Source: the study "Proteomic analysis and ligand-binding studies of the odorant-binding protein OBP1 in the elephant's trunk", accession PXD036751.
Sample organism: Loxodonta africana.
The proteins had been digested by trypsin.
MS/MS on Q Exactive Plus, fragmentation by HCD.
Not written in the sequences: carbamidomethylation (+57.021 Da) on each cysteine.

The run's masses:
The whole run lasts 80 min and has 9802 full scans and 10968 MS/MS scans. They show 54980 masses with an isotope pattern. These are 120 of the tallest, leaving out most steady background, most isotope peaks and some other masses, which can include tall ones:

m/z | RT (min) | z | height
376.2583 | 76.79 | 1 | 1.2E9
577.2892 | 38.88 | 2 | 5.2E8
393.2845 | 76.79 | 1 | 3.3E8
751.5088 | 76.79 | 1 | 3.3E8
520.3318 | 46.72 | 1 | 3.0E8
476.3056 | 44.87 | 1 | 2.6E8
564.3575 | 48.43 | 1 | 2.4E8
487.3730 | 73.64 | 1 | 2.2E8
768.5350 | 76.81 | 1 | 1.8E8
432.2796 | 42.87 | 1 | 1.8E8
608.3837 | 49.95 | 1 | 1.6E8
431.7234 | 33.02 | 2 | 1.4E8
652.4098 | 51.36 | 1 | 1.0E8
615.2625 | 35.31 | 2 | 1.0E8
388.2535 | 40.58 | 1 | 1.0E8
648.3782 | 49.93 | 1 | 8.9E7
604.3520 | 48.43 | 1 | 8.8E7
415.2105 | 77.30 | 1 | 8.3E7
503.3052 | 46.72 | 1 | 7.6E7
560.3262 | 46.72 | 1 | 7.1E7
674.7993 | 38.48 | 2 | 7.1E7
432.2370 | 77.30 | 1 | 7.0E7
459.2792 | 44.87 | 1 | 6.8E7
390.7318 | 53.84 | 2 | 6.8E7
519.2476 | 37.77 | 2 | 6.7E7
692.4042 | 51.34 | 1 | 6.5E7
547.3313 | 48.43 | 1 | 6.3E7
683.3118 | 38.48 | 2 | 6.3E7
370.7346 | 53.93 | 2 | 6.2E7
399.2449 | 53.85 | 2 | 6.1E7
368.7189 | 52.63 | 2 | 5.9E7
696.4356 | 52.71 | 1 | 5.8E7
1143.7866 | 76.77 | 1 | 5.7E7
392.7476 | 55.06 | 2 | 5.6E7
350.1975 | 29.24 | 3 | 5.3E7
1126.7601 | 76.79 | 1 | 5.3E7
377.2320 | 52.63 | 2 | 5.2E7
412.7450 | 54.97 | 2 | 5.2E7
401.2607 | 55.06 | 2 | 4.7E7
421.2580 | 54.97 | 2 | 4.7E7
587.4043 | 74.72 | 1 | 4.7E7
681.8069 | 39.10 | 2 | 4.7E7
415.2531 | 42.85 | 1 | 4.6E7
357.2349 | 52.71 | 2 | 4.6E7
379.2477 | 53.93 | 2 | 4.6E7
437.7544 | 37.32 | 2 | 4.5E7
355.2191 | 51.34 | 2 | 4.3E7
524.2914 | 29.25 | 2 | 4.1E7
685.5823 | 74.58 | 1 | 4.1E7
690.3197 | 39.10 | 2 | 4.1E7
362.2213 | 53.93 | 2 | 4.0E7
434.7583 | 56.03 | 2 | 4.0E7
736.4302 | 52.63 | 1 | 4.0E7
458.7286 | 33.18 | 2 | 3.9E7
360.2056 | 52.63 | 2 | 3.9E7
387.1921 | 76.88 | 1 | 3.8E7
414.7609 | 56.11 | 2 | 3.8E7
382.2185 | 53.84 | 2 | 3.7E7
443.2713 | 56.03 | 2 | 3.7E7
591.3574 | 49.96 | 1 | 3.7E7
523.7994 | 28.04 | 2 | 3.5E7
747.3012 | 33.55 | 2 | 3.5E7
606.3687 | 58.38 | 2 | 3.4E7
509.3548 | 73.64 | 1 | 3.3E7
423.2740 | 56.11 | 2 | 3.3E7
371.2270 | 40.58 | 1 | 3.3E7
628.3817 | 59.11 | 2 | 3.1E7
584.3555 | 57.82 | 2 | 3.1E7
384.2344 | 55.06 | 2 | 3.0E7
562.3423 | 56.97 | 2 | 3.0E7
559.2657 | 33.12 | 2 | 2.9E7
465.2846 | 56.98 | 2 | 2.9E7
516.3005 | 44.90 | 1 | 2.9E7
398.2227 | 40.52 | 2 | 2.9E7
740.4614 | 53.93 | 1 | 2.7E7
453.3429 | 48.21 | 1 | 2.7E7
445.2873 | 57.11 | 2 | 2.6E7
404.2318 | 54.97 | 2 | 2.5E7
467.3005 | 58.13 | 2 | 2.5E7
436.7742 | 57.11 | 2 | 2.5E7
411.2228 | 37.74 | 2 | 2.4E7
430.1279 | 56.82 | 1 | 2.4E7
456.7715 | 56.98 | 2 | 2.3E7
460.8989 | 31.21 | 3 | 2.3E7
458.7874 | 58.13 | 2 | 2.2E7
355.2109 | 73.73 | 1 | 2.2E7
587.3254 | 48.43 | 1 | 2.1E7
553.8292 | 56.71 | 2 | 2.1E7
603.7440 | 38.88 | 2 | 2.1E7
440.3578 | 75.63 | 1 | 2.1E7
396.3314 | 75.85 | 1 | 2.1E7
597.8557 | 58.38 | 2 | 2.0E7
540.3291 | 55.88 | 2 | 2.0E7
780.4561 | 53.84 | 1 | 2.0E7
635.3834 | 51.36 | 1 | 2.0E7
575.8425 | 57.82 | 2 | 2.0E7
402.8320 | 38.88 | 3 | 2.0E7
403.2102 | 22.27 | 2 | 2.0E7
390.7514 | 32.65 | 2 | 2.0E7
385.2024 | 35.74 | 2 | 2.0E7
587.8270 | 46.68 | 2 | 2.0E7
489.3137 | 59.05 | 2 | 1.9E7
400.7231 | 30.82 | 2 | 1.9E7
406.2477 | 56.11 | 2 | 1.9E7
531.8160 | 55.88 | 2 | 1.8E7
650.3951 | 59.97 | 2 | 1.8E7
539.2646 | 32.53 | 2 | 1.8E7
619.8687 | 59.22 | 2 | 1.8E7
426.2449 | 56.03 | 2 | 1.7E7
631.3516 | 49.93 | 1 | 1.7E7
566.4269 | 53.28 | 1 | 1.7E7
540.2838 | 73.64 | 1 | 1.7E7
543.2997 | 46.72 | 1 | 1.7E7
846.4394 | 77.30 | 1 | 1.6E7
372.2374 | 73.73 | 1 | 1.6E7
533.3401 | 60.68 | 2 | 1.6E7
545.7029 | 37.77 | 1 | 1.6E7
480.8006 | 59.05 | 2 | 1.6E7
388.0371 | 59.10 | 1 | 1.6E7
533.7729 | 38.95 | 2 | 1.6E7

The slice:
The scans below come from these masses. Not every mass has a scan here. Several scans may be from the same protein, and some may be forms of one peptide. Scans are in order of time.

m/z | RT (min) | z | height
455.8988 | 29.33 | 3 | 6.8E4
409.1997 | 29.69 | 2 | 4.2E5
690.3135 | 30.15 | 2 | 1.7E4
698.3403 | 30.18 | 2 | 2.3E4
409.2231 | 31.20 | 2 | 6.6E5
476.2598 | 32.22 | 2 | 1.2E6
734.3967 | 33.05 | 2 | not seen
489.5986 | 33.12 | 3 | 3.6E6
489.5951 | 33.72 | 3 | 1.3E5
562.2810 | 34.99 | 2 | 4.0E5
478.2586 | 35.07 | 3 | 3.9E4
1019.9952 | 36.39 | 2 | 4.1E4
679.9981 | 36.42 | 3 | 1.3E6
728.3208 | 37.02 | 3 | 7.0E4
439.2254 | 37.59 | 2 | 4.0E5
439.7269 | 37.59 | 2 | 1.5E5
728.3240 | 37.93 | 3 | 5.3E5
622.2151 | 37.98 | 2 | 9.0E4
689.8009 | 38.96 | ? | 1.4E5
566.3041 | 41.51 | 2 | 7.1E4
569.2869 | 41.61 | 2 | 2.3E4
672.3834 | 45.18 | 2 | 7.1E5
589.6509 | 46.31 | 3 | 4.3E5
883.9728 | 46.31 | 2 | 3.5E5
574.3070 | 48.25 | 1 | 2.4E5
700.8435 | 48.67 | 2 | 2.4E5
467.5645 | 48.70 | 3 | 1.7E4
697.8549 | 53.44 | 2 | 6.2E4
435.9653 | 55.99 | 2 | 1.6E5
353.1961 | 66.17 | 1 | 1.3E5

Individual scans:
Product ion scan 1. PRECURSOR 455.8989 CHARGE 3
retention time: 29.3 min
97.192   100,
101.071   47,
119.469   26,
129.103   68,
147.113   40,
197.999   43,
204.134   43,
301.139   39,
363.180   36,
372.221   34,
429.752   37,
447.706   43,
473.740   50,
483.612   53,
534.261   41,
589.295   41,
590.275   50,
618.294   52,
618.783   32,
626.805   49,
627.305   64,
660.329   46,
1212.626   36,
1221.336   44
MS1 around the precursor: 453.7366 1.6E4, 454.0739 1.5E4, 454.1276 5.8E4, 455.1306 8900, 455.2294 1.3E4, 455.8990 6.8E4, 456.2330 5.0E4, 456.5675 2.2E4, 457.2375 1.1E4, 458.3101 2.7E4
Putative peptide: KM(ox)GWREGEGLGK isolated at M+2
Estimated probability: 80%
Fragment assignments: 147.113 is y1; 204.134 is y2; 618.294 is y11^2; 129.103 is y1-H2O

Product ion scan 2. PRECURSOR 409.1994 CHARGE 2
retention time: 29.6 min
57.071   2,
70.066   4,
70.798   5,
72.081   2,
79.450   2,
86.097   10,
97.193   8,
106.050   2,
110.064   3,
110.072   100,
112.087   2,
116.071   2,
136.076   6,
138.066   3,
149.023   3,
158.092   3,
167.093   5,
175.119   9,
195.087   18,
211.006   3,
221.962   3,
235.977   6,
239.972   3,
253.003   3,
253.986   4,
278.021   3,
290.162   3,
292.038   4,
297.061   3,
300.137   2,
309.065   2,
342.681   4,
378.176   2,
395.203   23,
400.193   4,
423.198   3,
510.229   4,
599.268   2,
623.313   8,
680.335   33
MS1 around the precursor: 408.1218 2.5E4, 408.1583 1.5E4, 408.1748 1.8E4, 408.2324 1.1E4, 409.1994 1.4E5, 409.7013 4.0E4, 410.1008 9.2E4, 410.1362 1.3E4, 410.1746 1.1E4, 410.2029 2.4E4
Putative peptide: HGLDGYR
Estimated probability: 95%
Source protein: lysozyme (LYZF2, A0A077S1L2)
Fragment assignments: 175.119 is y1; 395.203 is y3; 510.229 is y4; 623.313 is y5; 680.335 is y6; 195.087 is b2; 423.198 is b4; 158.092 is y1-NH3; 378.176 is y3-NH3; 290.162 is b3-H2O; 167.093 is a2; 400.193 is prec-H2O^2; 86.097 is immonium L/I; 110.072 is immonium H; 112.087 is immonium R-NH3; 136.076 is immonium Y

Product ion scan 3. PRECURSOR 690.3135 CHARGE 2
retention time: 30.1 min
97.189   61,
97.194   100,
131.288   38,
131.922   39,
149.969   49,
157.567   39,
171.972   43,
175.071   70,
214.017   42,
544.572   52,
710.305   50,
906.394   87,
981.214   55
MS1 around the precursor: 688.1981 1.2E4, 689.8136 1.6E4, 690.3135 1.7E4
Putative peptide: SSGQLEGASHDYK isolated at M+1
Estimated probability: 35%
Source protein: Prolactin-induced protein (PIP, G5E6U7), if the peptide is right
Fragment assignments: 906.394 is y8; 175.071 is b2

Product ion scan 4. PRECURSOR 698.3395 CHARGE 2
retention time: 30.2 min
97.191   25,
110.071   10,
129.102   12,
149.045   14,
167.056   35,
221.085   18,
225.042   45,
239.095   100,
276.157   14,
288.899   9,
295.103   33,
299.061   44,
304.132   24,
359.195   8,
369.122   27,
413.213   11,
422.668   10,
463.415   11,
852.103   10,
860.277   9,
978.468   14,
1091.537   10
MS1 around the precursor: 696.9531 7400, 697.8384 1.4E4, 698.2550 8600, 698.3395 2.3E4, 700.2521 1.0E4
Putative peptide: M(ox)GVIAHEDIHKE isolated at M+1
Estimated probability: 85%
Source protein: S100 calcium binding protein A8 (S100A8, G3TZS9)
Fragment assignments: 276.157 is y2; 413.213 is y3; 978.468 is y8; 1091.537 is y9; 304.132 is b3; 110.071 is immonium H

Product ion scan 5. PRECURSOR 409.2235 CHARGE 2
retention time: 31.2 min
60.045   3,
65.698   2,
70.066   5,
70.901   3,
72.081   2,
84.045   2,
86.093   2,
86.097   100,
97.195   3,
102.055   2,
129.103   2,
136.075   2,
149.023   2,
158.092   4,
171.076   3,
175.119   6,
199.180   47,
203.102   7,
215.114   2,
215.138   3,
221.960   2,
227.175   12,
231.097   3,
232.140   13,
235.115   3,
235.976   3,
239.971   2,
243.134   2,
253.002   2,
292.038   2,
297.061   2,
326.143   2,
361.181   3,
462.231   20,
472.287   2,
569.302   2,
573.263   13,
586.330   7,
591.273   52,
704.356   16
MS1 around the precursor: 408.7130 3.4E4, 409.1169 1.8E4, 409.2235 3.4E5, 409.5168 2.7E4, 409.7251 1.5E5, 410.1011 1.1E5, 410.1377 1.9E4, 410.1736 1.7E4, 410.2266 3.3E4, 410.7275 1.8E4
Putative peptide: LLETEGR
Estimated probability: 99%
Source protein: S100 calcium binding protein A8 (S100A8, G3TZS9)
Fragment assignments: 175.119 is y1; 232.140 is y2; 361.181 is y3; 462.231 is y4; 591.273 is y5; 704.356 is y6; 227.175 is b2; 158.092 is y1-NH3; 215.114 is y2-NH3; 573.263 is y5-H2O; 199.180 is a2; 203.102 is int. ET-CO; 215.138 is int. LE-CO; 231.097 is int. ET; 243.134 is int. LE; 84.045 is immonium E-H2O; 86.097 is immonium L/I; 102.055 is immonium E

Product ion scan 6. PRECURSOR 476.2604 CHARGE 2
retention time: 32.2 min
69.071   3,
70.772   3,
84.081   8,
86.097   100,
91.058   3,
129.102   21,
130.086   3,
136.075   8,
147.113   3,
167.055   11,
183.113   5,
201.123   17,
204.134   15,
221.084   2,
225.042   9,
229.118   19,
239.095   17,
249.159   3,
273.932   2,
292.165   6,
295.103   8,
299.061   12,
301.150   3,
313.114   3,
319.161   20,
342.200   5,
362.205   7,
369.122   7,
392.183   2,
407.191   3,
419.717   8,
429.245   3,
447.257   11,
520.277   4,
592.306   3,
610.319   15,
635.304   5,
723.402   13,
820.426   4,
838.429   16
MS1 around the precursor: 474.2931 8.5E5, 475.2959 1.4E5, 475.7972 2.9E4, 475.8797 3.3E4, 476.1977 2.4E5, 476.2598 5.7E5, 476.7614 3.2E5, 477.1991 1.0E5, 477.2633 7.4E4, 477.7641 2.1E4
Putative peptide: IDLYKN(deam)GK
Estimated probability: 99%
Source protein: Beta-2-microglobulin (B2M, A0A7T6ZK22)
Fragment assignments: 147.113 is y1; 204.134 is y2; 319.161 is y3; 447.257 is y4; 610.319 is y5; 723.402 is y6; 362.205 is y6^2; 838.429 is y7; 419.717 is y7^2; 229.118 is b2; 342.200 is b3; 129.102 is y1-H2O; 130.086 is y1-NH3; 301.150 is y3-H2O; 429.245 is y4-H2O; 820.426 is y7-H2O; 201.123 is a2; 292.165 is int. YK; 392.183 is int. DLY; 407.191 is int. YKN(deam); 520.277 is int. DLYK; 84.081 is immonium K-NH3; 86.097 is immonium L/I; 136.075 is immonium Y

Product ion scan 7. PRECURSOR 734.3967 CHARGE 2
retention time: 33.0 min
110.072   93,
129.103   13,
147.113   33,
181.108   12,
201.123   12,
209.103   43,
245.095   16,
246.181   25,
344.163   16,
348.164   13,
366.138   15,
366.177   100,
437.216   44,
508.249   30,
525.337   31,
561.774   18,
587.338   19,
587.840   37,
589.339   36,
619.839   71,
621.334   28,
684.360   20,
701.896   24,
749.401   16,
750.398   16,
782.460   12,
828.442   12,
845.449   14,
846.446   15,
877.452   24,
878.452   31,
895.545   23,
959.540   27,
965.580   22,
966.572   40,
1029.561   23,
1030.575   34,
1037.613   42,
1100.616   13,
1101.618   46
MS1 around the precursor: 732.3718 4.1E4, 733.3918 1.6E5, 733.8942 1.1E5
Putative peptide: VEHAALQQPM(ox)VVK isolated at M+2
Estimated probability: 95%
Source protein: Beta-2-microglobulin (B2M, A0A7T6ZK22)
Fragment assignments: 147.113 is y1; 246.181 is y2; 589.339 is y5; 845.449 is y7; 1029.561 is y9; 1100.616 is y10; 366.177 is b3; 437.216 is b4; 508.249 is b5; 621.334 is b6; 749.401 is b7; 877.452 is b8; 129.103 is y1-H2O; 525.337 is y5-CH4SO; 828.442 is y7-NH3; 965.580 is y9-CH4SO; 348.164 is b3-H2O; 201.123 is a2; 181.108 is int. HA-CO; 209.103 is int. HA; 245.095 is int. PM(ox); 344.163 is int. PM(ox)V; 110.072 is immonium H; 750.398 is b7 M+1; 846.446 is y7 M+1; 878.452 is b8 M+1; 1101.618 is y10 M+1

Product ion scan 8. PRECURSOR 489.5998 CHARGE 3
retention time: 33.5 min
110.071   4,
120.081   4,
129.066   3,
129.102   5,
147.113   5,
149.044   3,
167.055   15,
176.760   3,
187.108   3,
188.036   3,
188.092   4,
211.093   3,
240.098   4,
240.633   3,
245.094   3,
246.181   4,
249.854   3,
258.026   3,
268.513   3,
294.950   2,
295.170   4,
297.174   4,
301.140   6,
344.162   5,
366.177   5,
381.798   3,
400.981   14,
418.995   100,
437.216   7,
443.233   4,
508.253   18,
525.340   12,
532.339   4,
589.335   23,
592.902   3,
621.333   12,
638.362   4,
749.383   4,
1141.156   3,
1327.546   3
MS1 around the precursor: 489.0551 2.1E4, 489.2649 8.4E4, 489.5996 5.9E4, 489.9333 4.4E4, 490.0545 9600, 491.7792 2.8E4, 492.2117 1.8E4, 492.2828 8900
Putative peptide: VEHAALQQPM(ox)VVK isolated at M+1
Estimated probability: 95%
Source protein: Beta-2-microglobulin (B2M, A0A7T6ZK22)
Fragment assignments: 147.113 is y1; 246.181 is y2; 589.335 is y5; 295.170 is y5^2; 366.177 is b3; 437.216 is b4; 508.253 is b5; 621.333 is b6; 749.383 is b7; 129.102 is y1-H2O; 525.340 is y5-CH4SO; 344.162 is int. PM(ox)V; 443.233 is int. PM(ox)VV; 110.071 is immonium H

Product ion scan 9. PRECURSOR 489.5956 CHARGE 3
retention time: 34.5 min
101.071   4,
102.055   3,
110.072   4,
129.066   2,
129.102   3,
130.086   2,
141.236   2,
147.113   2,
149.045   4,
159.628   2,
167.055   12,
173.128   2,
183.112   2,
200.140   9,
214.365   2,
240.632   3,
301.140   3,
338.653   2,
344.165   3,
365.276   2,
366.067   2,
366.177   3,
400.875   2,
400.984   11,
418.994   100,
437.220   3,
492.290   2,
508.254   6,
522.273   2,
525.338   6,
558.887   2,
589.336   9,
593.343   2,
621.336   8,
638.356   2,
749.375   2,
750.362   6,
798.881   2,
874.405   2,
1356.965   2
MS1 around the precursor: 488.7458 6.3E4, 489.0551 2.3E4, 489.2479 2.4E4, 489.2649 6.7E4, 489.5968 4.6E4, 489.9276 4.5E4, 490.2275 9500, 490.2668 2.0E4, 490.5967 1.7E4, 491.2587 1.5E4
Putative peptide: VEHAALQQPM(ox)VVK isolated at M+1
Estimated probability: 60%
Runners-up: VEHAALQ(deam)QPM(ox)VVK (confidence 15%); VEHAALQQ(deam)PM(ox)VVK (confidence 15%)
The extra dalton could be deamidation or an isotope peak.
Source protein: Beta-2-microglobulin (B2M, A0A7T6ZK22)
Fragment assignments, assuming the first: 147.113 is y1; 173.128 is y3^2; 492.290 is y4; 589.336 is y5; 366.177 is b3; 437.220 is b4; 508.254 is b5; 621.336 is b6; 129.102 is y1-H2O; 130.086 is y1-NH3; 525.338 is y5-CH4SO; 593.343 is a6; 101.071 is immonium Q; 102.055 is immonium E; 110.072 is immonium H

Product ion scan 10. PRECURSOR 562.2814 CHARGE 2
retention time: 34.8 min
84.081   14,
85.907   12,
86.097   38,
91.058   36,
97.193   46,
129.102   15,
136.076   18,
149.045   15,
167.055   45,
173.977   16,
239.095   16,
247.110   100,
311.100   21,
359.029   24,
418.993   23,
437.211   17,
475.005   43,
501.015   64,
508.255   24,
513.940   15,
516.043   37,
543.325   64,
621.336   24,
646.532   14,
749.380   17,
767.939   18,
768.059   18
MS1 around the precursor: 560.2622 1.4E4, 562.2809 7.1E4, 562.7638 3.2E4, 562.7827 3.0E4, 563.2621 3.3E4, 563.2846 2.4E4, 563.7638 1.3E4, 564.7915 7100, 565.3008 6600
Putative peptide: VEHAALQQPM
Estimated probability: 99%
Source protein: Beta-2-microglobulin (B2M, A0A7T6ZK22)
Fragment assignments: 247.110 is y2; 437.211 is b4; 508.255 is b5; 621.336 is b6; 749.380 is b7; 86.097 is immonium L/I

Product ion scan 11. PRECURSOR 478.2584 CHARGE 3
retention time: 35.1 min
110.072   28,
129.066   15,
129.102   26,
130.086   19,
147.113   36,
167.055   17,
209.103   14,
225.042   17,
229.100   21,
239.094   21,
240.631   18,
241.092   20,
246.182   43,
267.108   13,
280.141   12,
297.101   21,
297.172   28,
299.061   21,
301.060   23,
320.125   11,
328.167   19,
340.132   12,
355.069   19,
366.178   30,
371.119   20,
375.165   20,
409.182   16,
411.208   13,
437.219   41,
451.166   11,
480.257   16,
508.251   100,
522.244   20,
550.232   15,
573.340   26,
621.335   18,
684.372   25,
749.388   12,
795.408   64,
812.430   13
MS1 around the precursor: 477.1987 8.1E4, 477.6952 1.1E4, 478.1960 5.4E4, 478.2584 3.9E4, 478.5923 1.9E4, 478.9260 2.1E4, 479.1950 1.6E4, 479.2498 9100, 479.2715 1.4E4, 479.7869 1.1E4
Relative to scan 10, the neutral mass is about 309.21 Da heavier. Shared peaks include scan 10's b4, b5, b6 and b7.
Putative peptide: VEHAALQQ(-nh3)PMVVK
Estimated probability: 80%
Runners-up: VEHAALQ(-nh3)QPMVVK (confidence 10%)
Same sequence; the site is what is uncertain.
Source protein: Beta-2-microglobulin (B2M, A0A7T6ZK22)
Fragment assignments, assuming the first: 147.113 is y1; 246.182 is y2; 573.340 is y5; 684.372 is y6; 812.430 is y7; 366.178 is b3; 437.219 is b4; 508.251 is b5; 621.335 is b6; 749.388 is b7; 129.102 is y1-H2O; 130.086 is y1-NH3; 795.408 is y7-NH3; 480.257 is a5; 209.103 is int. HA; 229.100 is int. PM; 267.108 is int. EH; 280.141 is int. HAA; 328.167 is int. PMV; 340.132 is int. Q(-nh3)PM; 409.182 is int. EHAA; 110.072 is immonium H

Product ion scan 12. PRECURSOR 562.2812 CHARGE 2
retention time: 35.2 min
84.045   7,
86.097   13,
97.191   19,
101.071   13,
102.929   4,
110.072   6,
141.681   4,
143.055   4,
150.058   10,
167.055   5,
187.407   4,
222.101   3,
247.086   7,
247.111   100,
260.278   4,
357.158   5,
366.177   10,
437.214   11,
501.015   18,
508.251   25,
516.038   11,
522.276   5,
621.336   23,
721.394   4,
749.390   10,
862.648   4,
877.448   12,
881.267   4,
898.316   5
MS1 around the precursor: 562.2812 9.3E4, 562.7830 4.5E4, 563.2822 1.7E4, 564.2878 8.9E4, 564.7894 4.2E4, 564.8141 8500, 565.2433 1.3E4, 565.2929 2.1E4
Same precursor as scan 10 and at about the same time. Shared peaks include scan 10's b4, b5, b6, b7 and y2.
Putative peptide: VEHAALQQPM
Estimated probability: 99%
Source protein: Beta-2-microglobulin (B2M, A0A7T6ZK22)
Fragment assignments: 150.058 is y1; 247.111 is y2; 366.177 is b3; 437.214 is b4; 508.251 is b5; 621.336 is b6; 749.390 is b7; 877.448 is b8; 357.158 is y3-H2O; 721.394 is a7; 84.045 is immonium E-H2O; 86.097 is immonium L/I; 101.071 is immonium Q; 110.072 is immonium H

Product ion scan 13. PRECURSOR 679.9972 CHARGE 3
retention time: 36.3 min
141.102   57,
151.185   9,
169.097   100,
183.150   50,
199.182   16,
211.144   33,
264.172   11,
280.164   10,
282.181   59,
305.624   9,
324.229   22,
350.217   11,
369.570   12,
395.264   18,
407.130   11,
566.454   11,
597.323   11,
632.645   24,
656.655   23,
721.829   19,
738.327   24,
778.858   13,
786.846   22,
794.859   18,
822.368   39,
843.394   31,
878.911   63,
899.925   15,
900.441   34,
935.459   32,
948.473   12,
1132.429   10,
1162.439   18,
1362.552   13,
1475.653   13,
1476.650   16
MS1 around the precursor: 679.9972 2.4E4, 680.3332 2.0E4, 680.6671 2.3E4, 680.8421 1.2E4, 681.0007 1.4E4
Putative peptide: not identified

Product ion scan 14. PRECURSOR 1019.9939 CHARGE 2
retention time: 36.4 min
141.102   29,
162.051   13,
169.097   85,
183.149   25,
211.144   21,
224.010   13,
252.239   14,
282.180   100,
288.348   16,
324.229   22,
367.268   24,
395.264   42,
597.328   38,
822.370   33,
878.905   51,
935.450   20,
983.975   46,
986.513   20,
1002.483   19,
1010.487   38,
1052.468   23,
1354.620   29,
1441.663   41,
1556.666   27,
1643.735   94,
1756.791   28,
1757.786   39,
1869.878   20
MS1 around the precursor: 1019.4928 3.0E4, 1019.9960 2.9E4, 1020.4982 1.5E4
Putative peptide: LPAISDQDM(ox)NAYLAEQSR isolated at M+1
Estimated probability: 25%
Source protein: Plexin-A2 (PLXNA2, G5E6X7), if the peptide is right
Fragment assignments: 1441.663 is y12; 1556.666 is y13; 1756.791 is y15; 878.905 is y15^2; 211.144 is b2; 282.180 is b3; 395.264 is b4; 597.328 is b6; 183.149 is a2; 1010.487 is prec-H2O^2; 141.102 is int. PA-CO; 169.097 is int. PA; 1757.786 is y15 M+1

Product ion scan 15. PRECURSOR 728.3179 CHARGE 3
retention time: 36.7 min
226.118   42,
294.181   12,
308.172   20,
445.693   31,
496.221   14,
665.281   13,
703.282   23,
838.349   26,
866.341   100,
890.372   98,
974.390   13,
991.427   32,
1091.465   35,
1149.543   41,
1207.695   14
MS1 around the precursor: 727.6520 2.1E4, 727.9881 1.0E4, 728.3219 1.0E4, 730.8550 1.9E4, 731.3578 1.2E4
Putative peptide: DRVDCGYPQVTPEQCNSR isolated at M+2
Estimated probability: 90%
Source protein: Trefoil factor 3 (TFF3, G3T9W2)
Fragment assignments: 890.372 is y7; 445.693 is y7^2; 991.427 is y8; 496.221 is y8^2; 703.282 is b6; 866.341 is b7; 1091.465 is b9; 974.390 is y8-NH3; 838.349 is a7; 226.118 is int. PQ

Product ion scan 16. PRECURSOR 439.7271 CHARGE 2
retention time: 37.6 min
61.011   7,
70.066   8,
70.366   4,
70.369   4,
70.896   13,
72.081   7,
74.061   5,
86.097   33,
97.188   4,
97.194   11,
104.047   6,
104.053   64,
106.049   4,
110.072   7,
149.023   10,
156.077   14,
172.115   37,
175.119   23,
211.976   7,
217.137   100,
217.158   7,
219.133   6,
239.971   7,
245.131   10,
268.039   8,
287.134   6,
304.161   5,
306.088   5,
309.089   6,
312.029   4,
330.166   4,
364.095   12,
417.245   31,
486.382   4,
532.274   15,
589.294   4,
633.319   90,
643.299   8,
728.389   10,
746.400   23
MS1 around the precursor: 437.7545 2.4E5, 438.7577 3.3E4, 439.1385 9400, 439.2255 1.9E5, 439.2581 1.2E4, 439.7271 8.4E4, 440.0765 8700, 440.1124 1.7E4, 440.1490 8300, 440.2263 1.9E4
Putative peptide: MLTDLER isolated at M+1
Estimated probability: 99%
Source protein: S100 calcium binding protein A8 (S100A8, G3TZS9)
Fragment assignments: 175.119 is y1; 304.161 is y2; 417.245 is y3; 532.274 is y4; 633.319 is y5; 746.400 is y6; 245.131 is b2; 287.134 is y2-NH3; 728.389 is y6-H2O; 217.137 is a2; 330.166 is int. LTD; 74.061 is immonium T; 86.097 is immonium L/I; 104.053 is immonium M

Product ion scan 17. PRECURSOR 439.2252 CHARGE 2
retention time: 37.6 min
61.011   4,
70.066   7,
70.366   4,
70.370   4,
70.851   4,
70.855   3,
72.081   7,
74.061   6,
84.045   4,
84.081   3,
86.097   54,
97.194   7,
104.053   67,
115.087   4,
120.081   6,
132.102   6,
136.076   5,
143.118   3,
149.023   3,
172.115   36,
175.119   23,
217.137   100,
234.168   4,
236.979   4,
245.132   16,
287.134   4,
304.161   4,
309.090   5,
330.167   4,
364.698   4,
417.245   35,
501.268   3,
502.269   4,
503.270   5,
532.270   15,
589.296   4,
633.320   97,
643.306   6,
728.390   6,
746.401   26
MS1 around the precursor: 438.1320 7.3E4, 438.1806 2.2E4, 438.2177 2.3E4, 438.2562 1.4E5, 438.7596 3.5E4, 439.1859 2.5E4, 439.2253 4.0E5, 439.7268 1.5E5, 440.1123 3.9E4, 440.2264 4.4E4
Putative peptide: MLTDLER
Estimated probability: 99%
Source protein: S100 calcium binding protein A8 (S100A8, G3TZS9)
Fragment assignments: 175.119 is y1; 304.161 is y2; 417.245 is y3; 532.270 is y4; 633.320 is y5; 746.401 is y6; 245.132 is b2; 287.134 is y2-NH3; 728.390 is y6-H2O; 364.698 is y6-H2O^2; 217.137 is a2; 330.167 is int. LTD; 74.061 is immonium T; 84.045 is immonium E-H2O; 86.097 is immonium L/I; 104.053 is immonium M

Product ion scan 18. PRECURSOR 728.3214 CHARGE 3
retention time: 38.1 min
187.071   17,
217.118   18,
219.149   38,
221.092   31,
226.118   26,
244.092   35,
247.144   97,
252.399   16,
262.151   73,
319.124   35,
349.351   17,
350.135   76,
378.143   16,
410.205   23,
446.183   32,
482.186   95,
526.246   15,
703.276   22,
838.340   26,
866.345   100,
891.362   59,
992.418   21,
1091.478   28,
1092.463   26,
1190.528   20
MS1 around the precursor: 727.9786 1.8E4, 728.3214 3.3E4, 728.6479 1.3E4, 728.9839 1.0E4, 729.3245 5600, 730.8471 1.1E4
Putative peptide: DRVDCGYPQVTPEQCN(deam)SR isolated at M+1
Estimated probability: 85%
Source protein: Trefoil factor 3 (TFF3, G3T9W2)
Fragment assignments: 262.151 is y2; 891.362 is y7; 446.183 is y7^2; 992.418 is y8; 703.276 is b6; 866.345 is b7; 1190.528 is b10

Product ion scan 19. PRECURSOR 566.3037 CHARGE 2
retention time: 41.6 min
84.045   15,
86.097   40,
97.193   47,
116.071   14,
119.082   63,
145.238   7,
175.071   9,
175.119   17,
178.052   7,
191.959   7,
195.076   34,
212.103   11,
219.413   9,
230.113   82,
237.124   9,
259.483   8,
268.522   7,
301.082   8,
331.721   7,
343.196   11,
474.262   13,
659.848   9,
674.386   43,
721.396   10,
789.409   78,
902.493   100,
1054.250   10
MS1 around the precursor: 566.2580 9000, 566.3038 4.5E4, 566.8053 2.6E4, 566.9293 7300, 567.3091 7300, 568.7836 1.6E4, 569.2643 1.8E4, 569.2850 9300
Putative peptide: TQLDSILGER
Estimated probability: 99%
Source protein: Keratin 75 (KRT75, G3SSA6) (or a close relative)
Fragment assignments: 175.119 is y1; 474.262 is y4; 674.386 is y6; 789.409 is y7; 902.493 is y8; 230.113 is b2; 343.196 is b3; 212.103 is b2-H2O; 84.045 is immonium E-H2O; 86.097 is immonium L/I

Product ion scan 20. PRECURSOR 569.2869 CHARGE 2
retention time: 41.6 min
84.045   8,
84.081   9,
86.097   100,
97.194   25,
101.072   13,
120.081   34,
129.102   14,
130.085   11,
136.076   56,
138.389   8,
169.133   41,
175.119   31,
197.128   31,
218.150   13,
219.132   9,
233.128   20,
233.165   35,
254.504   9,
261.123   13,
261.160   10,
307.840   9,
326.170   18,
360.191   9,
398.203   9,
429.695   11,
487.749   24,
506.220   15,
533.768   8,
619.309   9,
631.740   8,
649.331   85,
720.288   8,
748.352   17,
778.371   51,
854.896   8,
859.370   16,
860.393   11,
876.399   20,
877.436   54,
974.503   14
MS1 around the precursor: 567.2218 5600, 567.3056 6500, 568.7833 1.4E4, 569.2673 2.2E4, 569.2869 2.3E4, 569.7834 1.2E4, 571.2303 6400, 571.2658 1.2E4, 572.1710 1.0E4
Putative peptide: LFQELDTDR isolated at M+1
Estimated probability: 90%
Source protein: Protein S100 (S100A12, G3SM10)
Fragment assignments: 175.119 is y1; 506.220 is y4; 619.309 is y5; 748.352 is y6; 876.399 is y7; 261.160 is b2; 859.370 is y7-NH3; 429.695 is y7-H2O^2; 233.165 is a2; 84.045 is immonium E-H2O; 86.097 is immonium L/I; 101.072 is immonium Q; 120.081 is immonium F

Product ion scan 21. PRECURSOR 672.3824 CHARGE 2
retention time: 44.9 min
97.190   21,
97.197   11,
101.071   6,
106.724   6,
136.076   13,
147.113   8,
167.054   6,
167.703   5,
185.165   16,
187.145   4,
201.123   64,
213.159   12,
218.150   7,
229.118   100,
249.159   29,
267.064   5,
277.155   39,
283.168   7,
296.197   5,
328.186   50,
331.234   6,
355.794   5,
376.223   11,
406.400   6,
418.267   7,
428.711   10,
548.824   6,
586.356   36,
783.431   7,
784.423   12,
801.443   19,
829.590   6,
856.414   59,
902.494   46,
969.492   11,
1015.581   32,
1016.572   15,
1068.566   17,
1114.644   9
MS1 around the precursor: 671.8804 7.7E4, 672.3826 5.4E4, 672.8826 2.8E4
Putative peptide: DIVLTQSPASLAK isolated at M+1
Estimated probability: 50%
Runners-up: DIVITQSPASLAK isolated at M+1 (confidence 50%)
The I/L forms fit the peaks equally well.
Source protein: Ig-like domain-containing protein (G3TXJ6)
Fragment assignments, assuming the first: 147.113 is y1; 218.150 is y2; 331.234 is y3; 418.267 is y4; 586.356 is y6; 801.443 is y8; 902.494 is y9; 1015.581 is y10; 1114.644 is y11; 229.118 is b2; 328.186 is b3; 783.431 is y8-H2O; 784.423 is y8-NH3; 548.824 is y11-H2O^2; 201.123 is a2; 185.165 is int. IV-CO; 213.159 is int. IV; 101.071 is immonium Q

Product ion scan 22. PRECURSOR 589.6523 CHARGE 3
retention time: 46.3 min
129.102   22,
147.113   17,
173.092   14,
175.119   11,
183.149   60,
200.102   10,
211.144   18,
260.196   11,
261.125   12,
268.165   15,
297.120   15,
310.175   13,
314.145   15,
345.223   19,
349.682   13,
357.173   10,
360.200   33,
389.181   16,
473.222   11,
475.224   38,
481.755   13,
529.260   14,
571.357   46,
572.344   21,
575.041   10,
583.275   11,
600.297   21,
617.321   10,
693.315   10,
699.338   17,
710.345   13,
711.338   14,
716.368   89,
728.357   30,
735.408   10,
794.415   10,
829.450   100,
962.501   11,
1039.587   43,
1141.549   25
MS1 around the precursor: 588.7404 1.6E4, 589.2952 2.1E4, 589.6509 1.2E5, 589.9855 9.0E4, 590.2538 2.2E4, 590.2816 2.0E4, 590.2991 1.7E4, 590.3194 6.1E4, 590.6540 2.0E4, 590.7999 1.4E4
Putative peptide: ATIENAQPILQIDNAR
Estimated probability: 99%
Source protein: Keratin, type I cytoskeletal 16 (KRT16, P08779, Homo sapiens) (or a close relative), a common contaminant
Fragment assignments: 175.119 is y1; 360.200 is y3; 475.224 is y4; 716.368 is y6; 829.450 is y7; 1039.587 is y9; 173.092 is b2; 529.260 is b5; 600.297 is b6; 728.357 is b7; 699.338 is y6-NH3; 349.682 is y6-H2O^2; 268.165 is b3-H2O; 583.275 is b6-NH3; 710.345 is b7-H2O; 183.149 is int. PI-CO; 200.102 is int. AQ; 211.144 is int. PI; 314.145 is int. NAQ; 357.173 is int. IEN

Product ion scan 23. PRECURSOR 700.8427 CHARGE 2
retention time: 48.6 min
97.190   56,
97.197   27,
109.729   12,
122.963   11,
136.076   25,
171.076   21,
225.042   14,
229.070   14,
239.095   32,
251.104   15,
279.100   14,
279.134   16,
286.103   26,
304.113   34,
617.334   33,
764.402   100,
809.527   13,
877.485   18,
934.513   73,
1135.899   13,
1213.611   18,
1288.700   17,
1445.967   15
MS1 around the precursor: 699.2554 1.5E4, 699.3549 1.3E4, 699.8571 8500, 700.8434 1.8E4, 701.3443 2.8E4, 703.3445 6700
Putative peptide: STDYGIFQINSR
Estimated probability: 90%
Source protein: lysozyme (LYZF2, A0A077S1L2)
Fragment assignments: 617.334 is y5; 764.402 is y6; 877.485 is y7; 934.513 is y8; 304.113 is b3; 171.076 is b2-H2O; 286.103 is b3-H2O; 136.076 is immonium Y

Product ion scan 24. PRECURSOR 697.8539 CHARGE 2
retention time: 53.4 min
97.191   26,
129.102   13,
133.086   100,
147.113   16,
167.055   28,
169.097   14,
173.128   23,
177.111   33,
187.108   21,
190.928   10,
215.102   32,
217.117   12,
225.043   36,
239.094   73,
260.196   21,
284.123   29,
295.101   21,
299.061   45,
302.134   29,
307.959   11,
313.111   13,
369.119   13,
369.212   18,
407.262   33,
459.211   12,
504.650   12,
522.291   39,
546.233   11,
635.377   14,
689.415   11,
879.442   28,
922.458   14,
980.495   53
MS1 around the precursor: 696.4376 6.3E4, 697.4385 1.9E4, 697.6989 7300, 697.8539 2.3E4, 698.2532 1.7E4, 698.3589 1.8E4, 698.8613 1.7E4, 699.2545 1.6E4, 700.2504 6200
Putative peptide: VDSLTDEIN(deam)FLK
Estimated probability: 99%
Source protein: Keratin 75 (KRT75, G3SSA6) (or a close relative)
Fragment assignments: 147.113 is y1; 260.196 is y2; 407.262 is y3; 522.291 is y4; 635.377 is y5; 879.442 is y7; 980.495 is y8; 215.102 is b2; 302.134 is b3; 129.102 is y1-H2O; 284.123 is b3-H2O; 187.108 is a2; 459.211 is int. LTDE

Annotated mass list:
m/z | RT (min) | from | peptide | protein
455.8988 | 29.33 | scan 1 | KM(ox)GWREGEGLGK isolated at M+2 (uncertain) | -
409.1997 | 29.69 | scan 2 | HGLDGYR | LYZF2
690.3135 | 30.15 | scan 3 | SSGQLEGASHDYK isolated at M+1 (only a guess) | PIP, if the peptide is right
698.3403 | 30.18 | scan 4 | M(ox)GVIAHEDIHKE isolated at M+1 | S100A8
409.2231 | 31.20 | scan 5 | LLETEGR | S100A8
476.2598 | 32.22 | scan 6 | IDLYKN(deam)GK | B2M
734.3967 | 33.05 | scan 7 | VEHAALQQPM(ox)VVK isolated at M+2 | B2M
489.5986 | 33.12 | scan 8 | VEHAALQQPM(ox)VVK isolated at M+1 | B2M
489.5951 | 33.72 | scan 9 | VEHAALQQPM(ox)VVK isolated at M+1 (uncertain) | B2M
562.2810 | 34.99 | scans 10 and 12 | VEHAALQQPM | B2M
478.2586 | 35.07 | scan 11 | VEHAALQQ(-nh3)PMVVK (site uncertain) | B2M
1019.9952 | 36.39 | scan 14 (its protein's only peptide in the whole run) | LPAISDQDM(ox)NAYLAEQSR isolated at M+1 (only a guess) | PLXNA2, if the peptide is right (rests on one peptide)
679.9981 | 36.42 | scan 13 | no label | -
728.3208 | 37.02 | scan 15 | DRVDCGYPQVTPEQCNSR isolated at M+2 | TFF3
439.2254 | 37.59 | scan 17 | MLTDLER | S100A8
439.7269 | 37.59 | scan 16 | MLTDLER isolated at M+1 | S100A8
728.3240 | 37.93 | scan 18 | DRVDCGYPQVTPEQCN(deam)SR isolated at M+1 | TFF3
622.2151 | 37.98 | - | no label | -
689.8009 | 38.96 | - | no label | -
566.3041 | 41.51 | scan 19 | TQLDSILGER | KRT75 (or a close relative)
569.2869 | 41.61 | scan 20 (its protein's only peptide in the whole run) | LFQELDTDR isolated at M+1 | S100A12 (rests on one peptide)
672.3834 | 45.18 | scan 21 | DIVLTQSPASLAK isolated at M+1 (I or L uncertain) | Ig-like domain-containing protein (G3TXJ6)
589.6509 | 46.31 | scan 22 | ATIENAQPILQIDNAR | KRT16 of Homo sapiens (or a close relative), a contaminant
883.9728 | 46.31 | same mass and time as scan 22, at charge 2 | ATIENAQPILQIDNAR | KRT16 of Homo sapiens (or a close relative), a contaminant
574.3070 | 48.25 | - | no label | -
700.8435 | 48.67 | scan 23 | STDYGIFQINSR | LYZF2
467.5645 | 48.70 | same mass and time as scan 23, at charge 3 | STDYGIFQINSR | LYZF2
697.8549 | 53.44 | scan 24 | VDSLTDEIN(deam)FLK | KRT75 (or a close relative)
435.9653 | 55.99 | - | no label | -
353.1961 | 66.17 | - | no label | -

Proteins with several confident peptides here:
- Scans 2 and 23: 2 peptides of lysozyme (LYZF2, A0A077S1L2). These scans cover residues 53-59 and 89-100 of its 168 residues.
- Scans 4, 5, 16 and 17: 3 peptides of S100 calcium binding protein A8 (S100A8, G3TZS9). These scans cover residues 1-7, 37-43 and 78-89 of its 89 residues.
- Scans 6, 7, 8, 9, 10, 11 and 12: 3 peptides of Beta-2-microglobulin (B2M, A0A7T6ZK22). These scans cover residues 57-64 and 103-115 of its 120 residues.
- Scans 19 and 24: 2 peptides of Keratin 75 (KRT75, G3SSA6). These scans cover residues 216-225 and 281-292 of its 549 residues.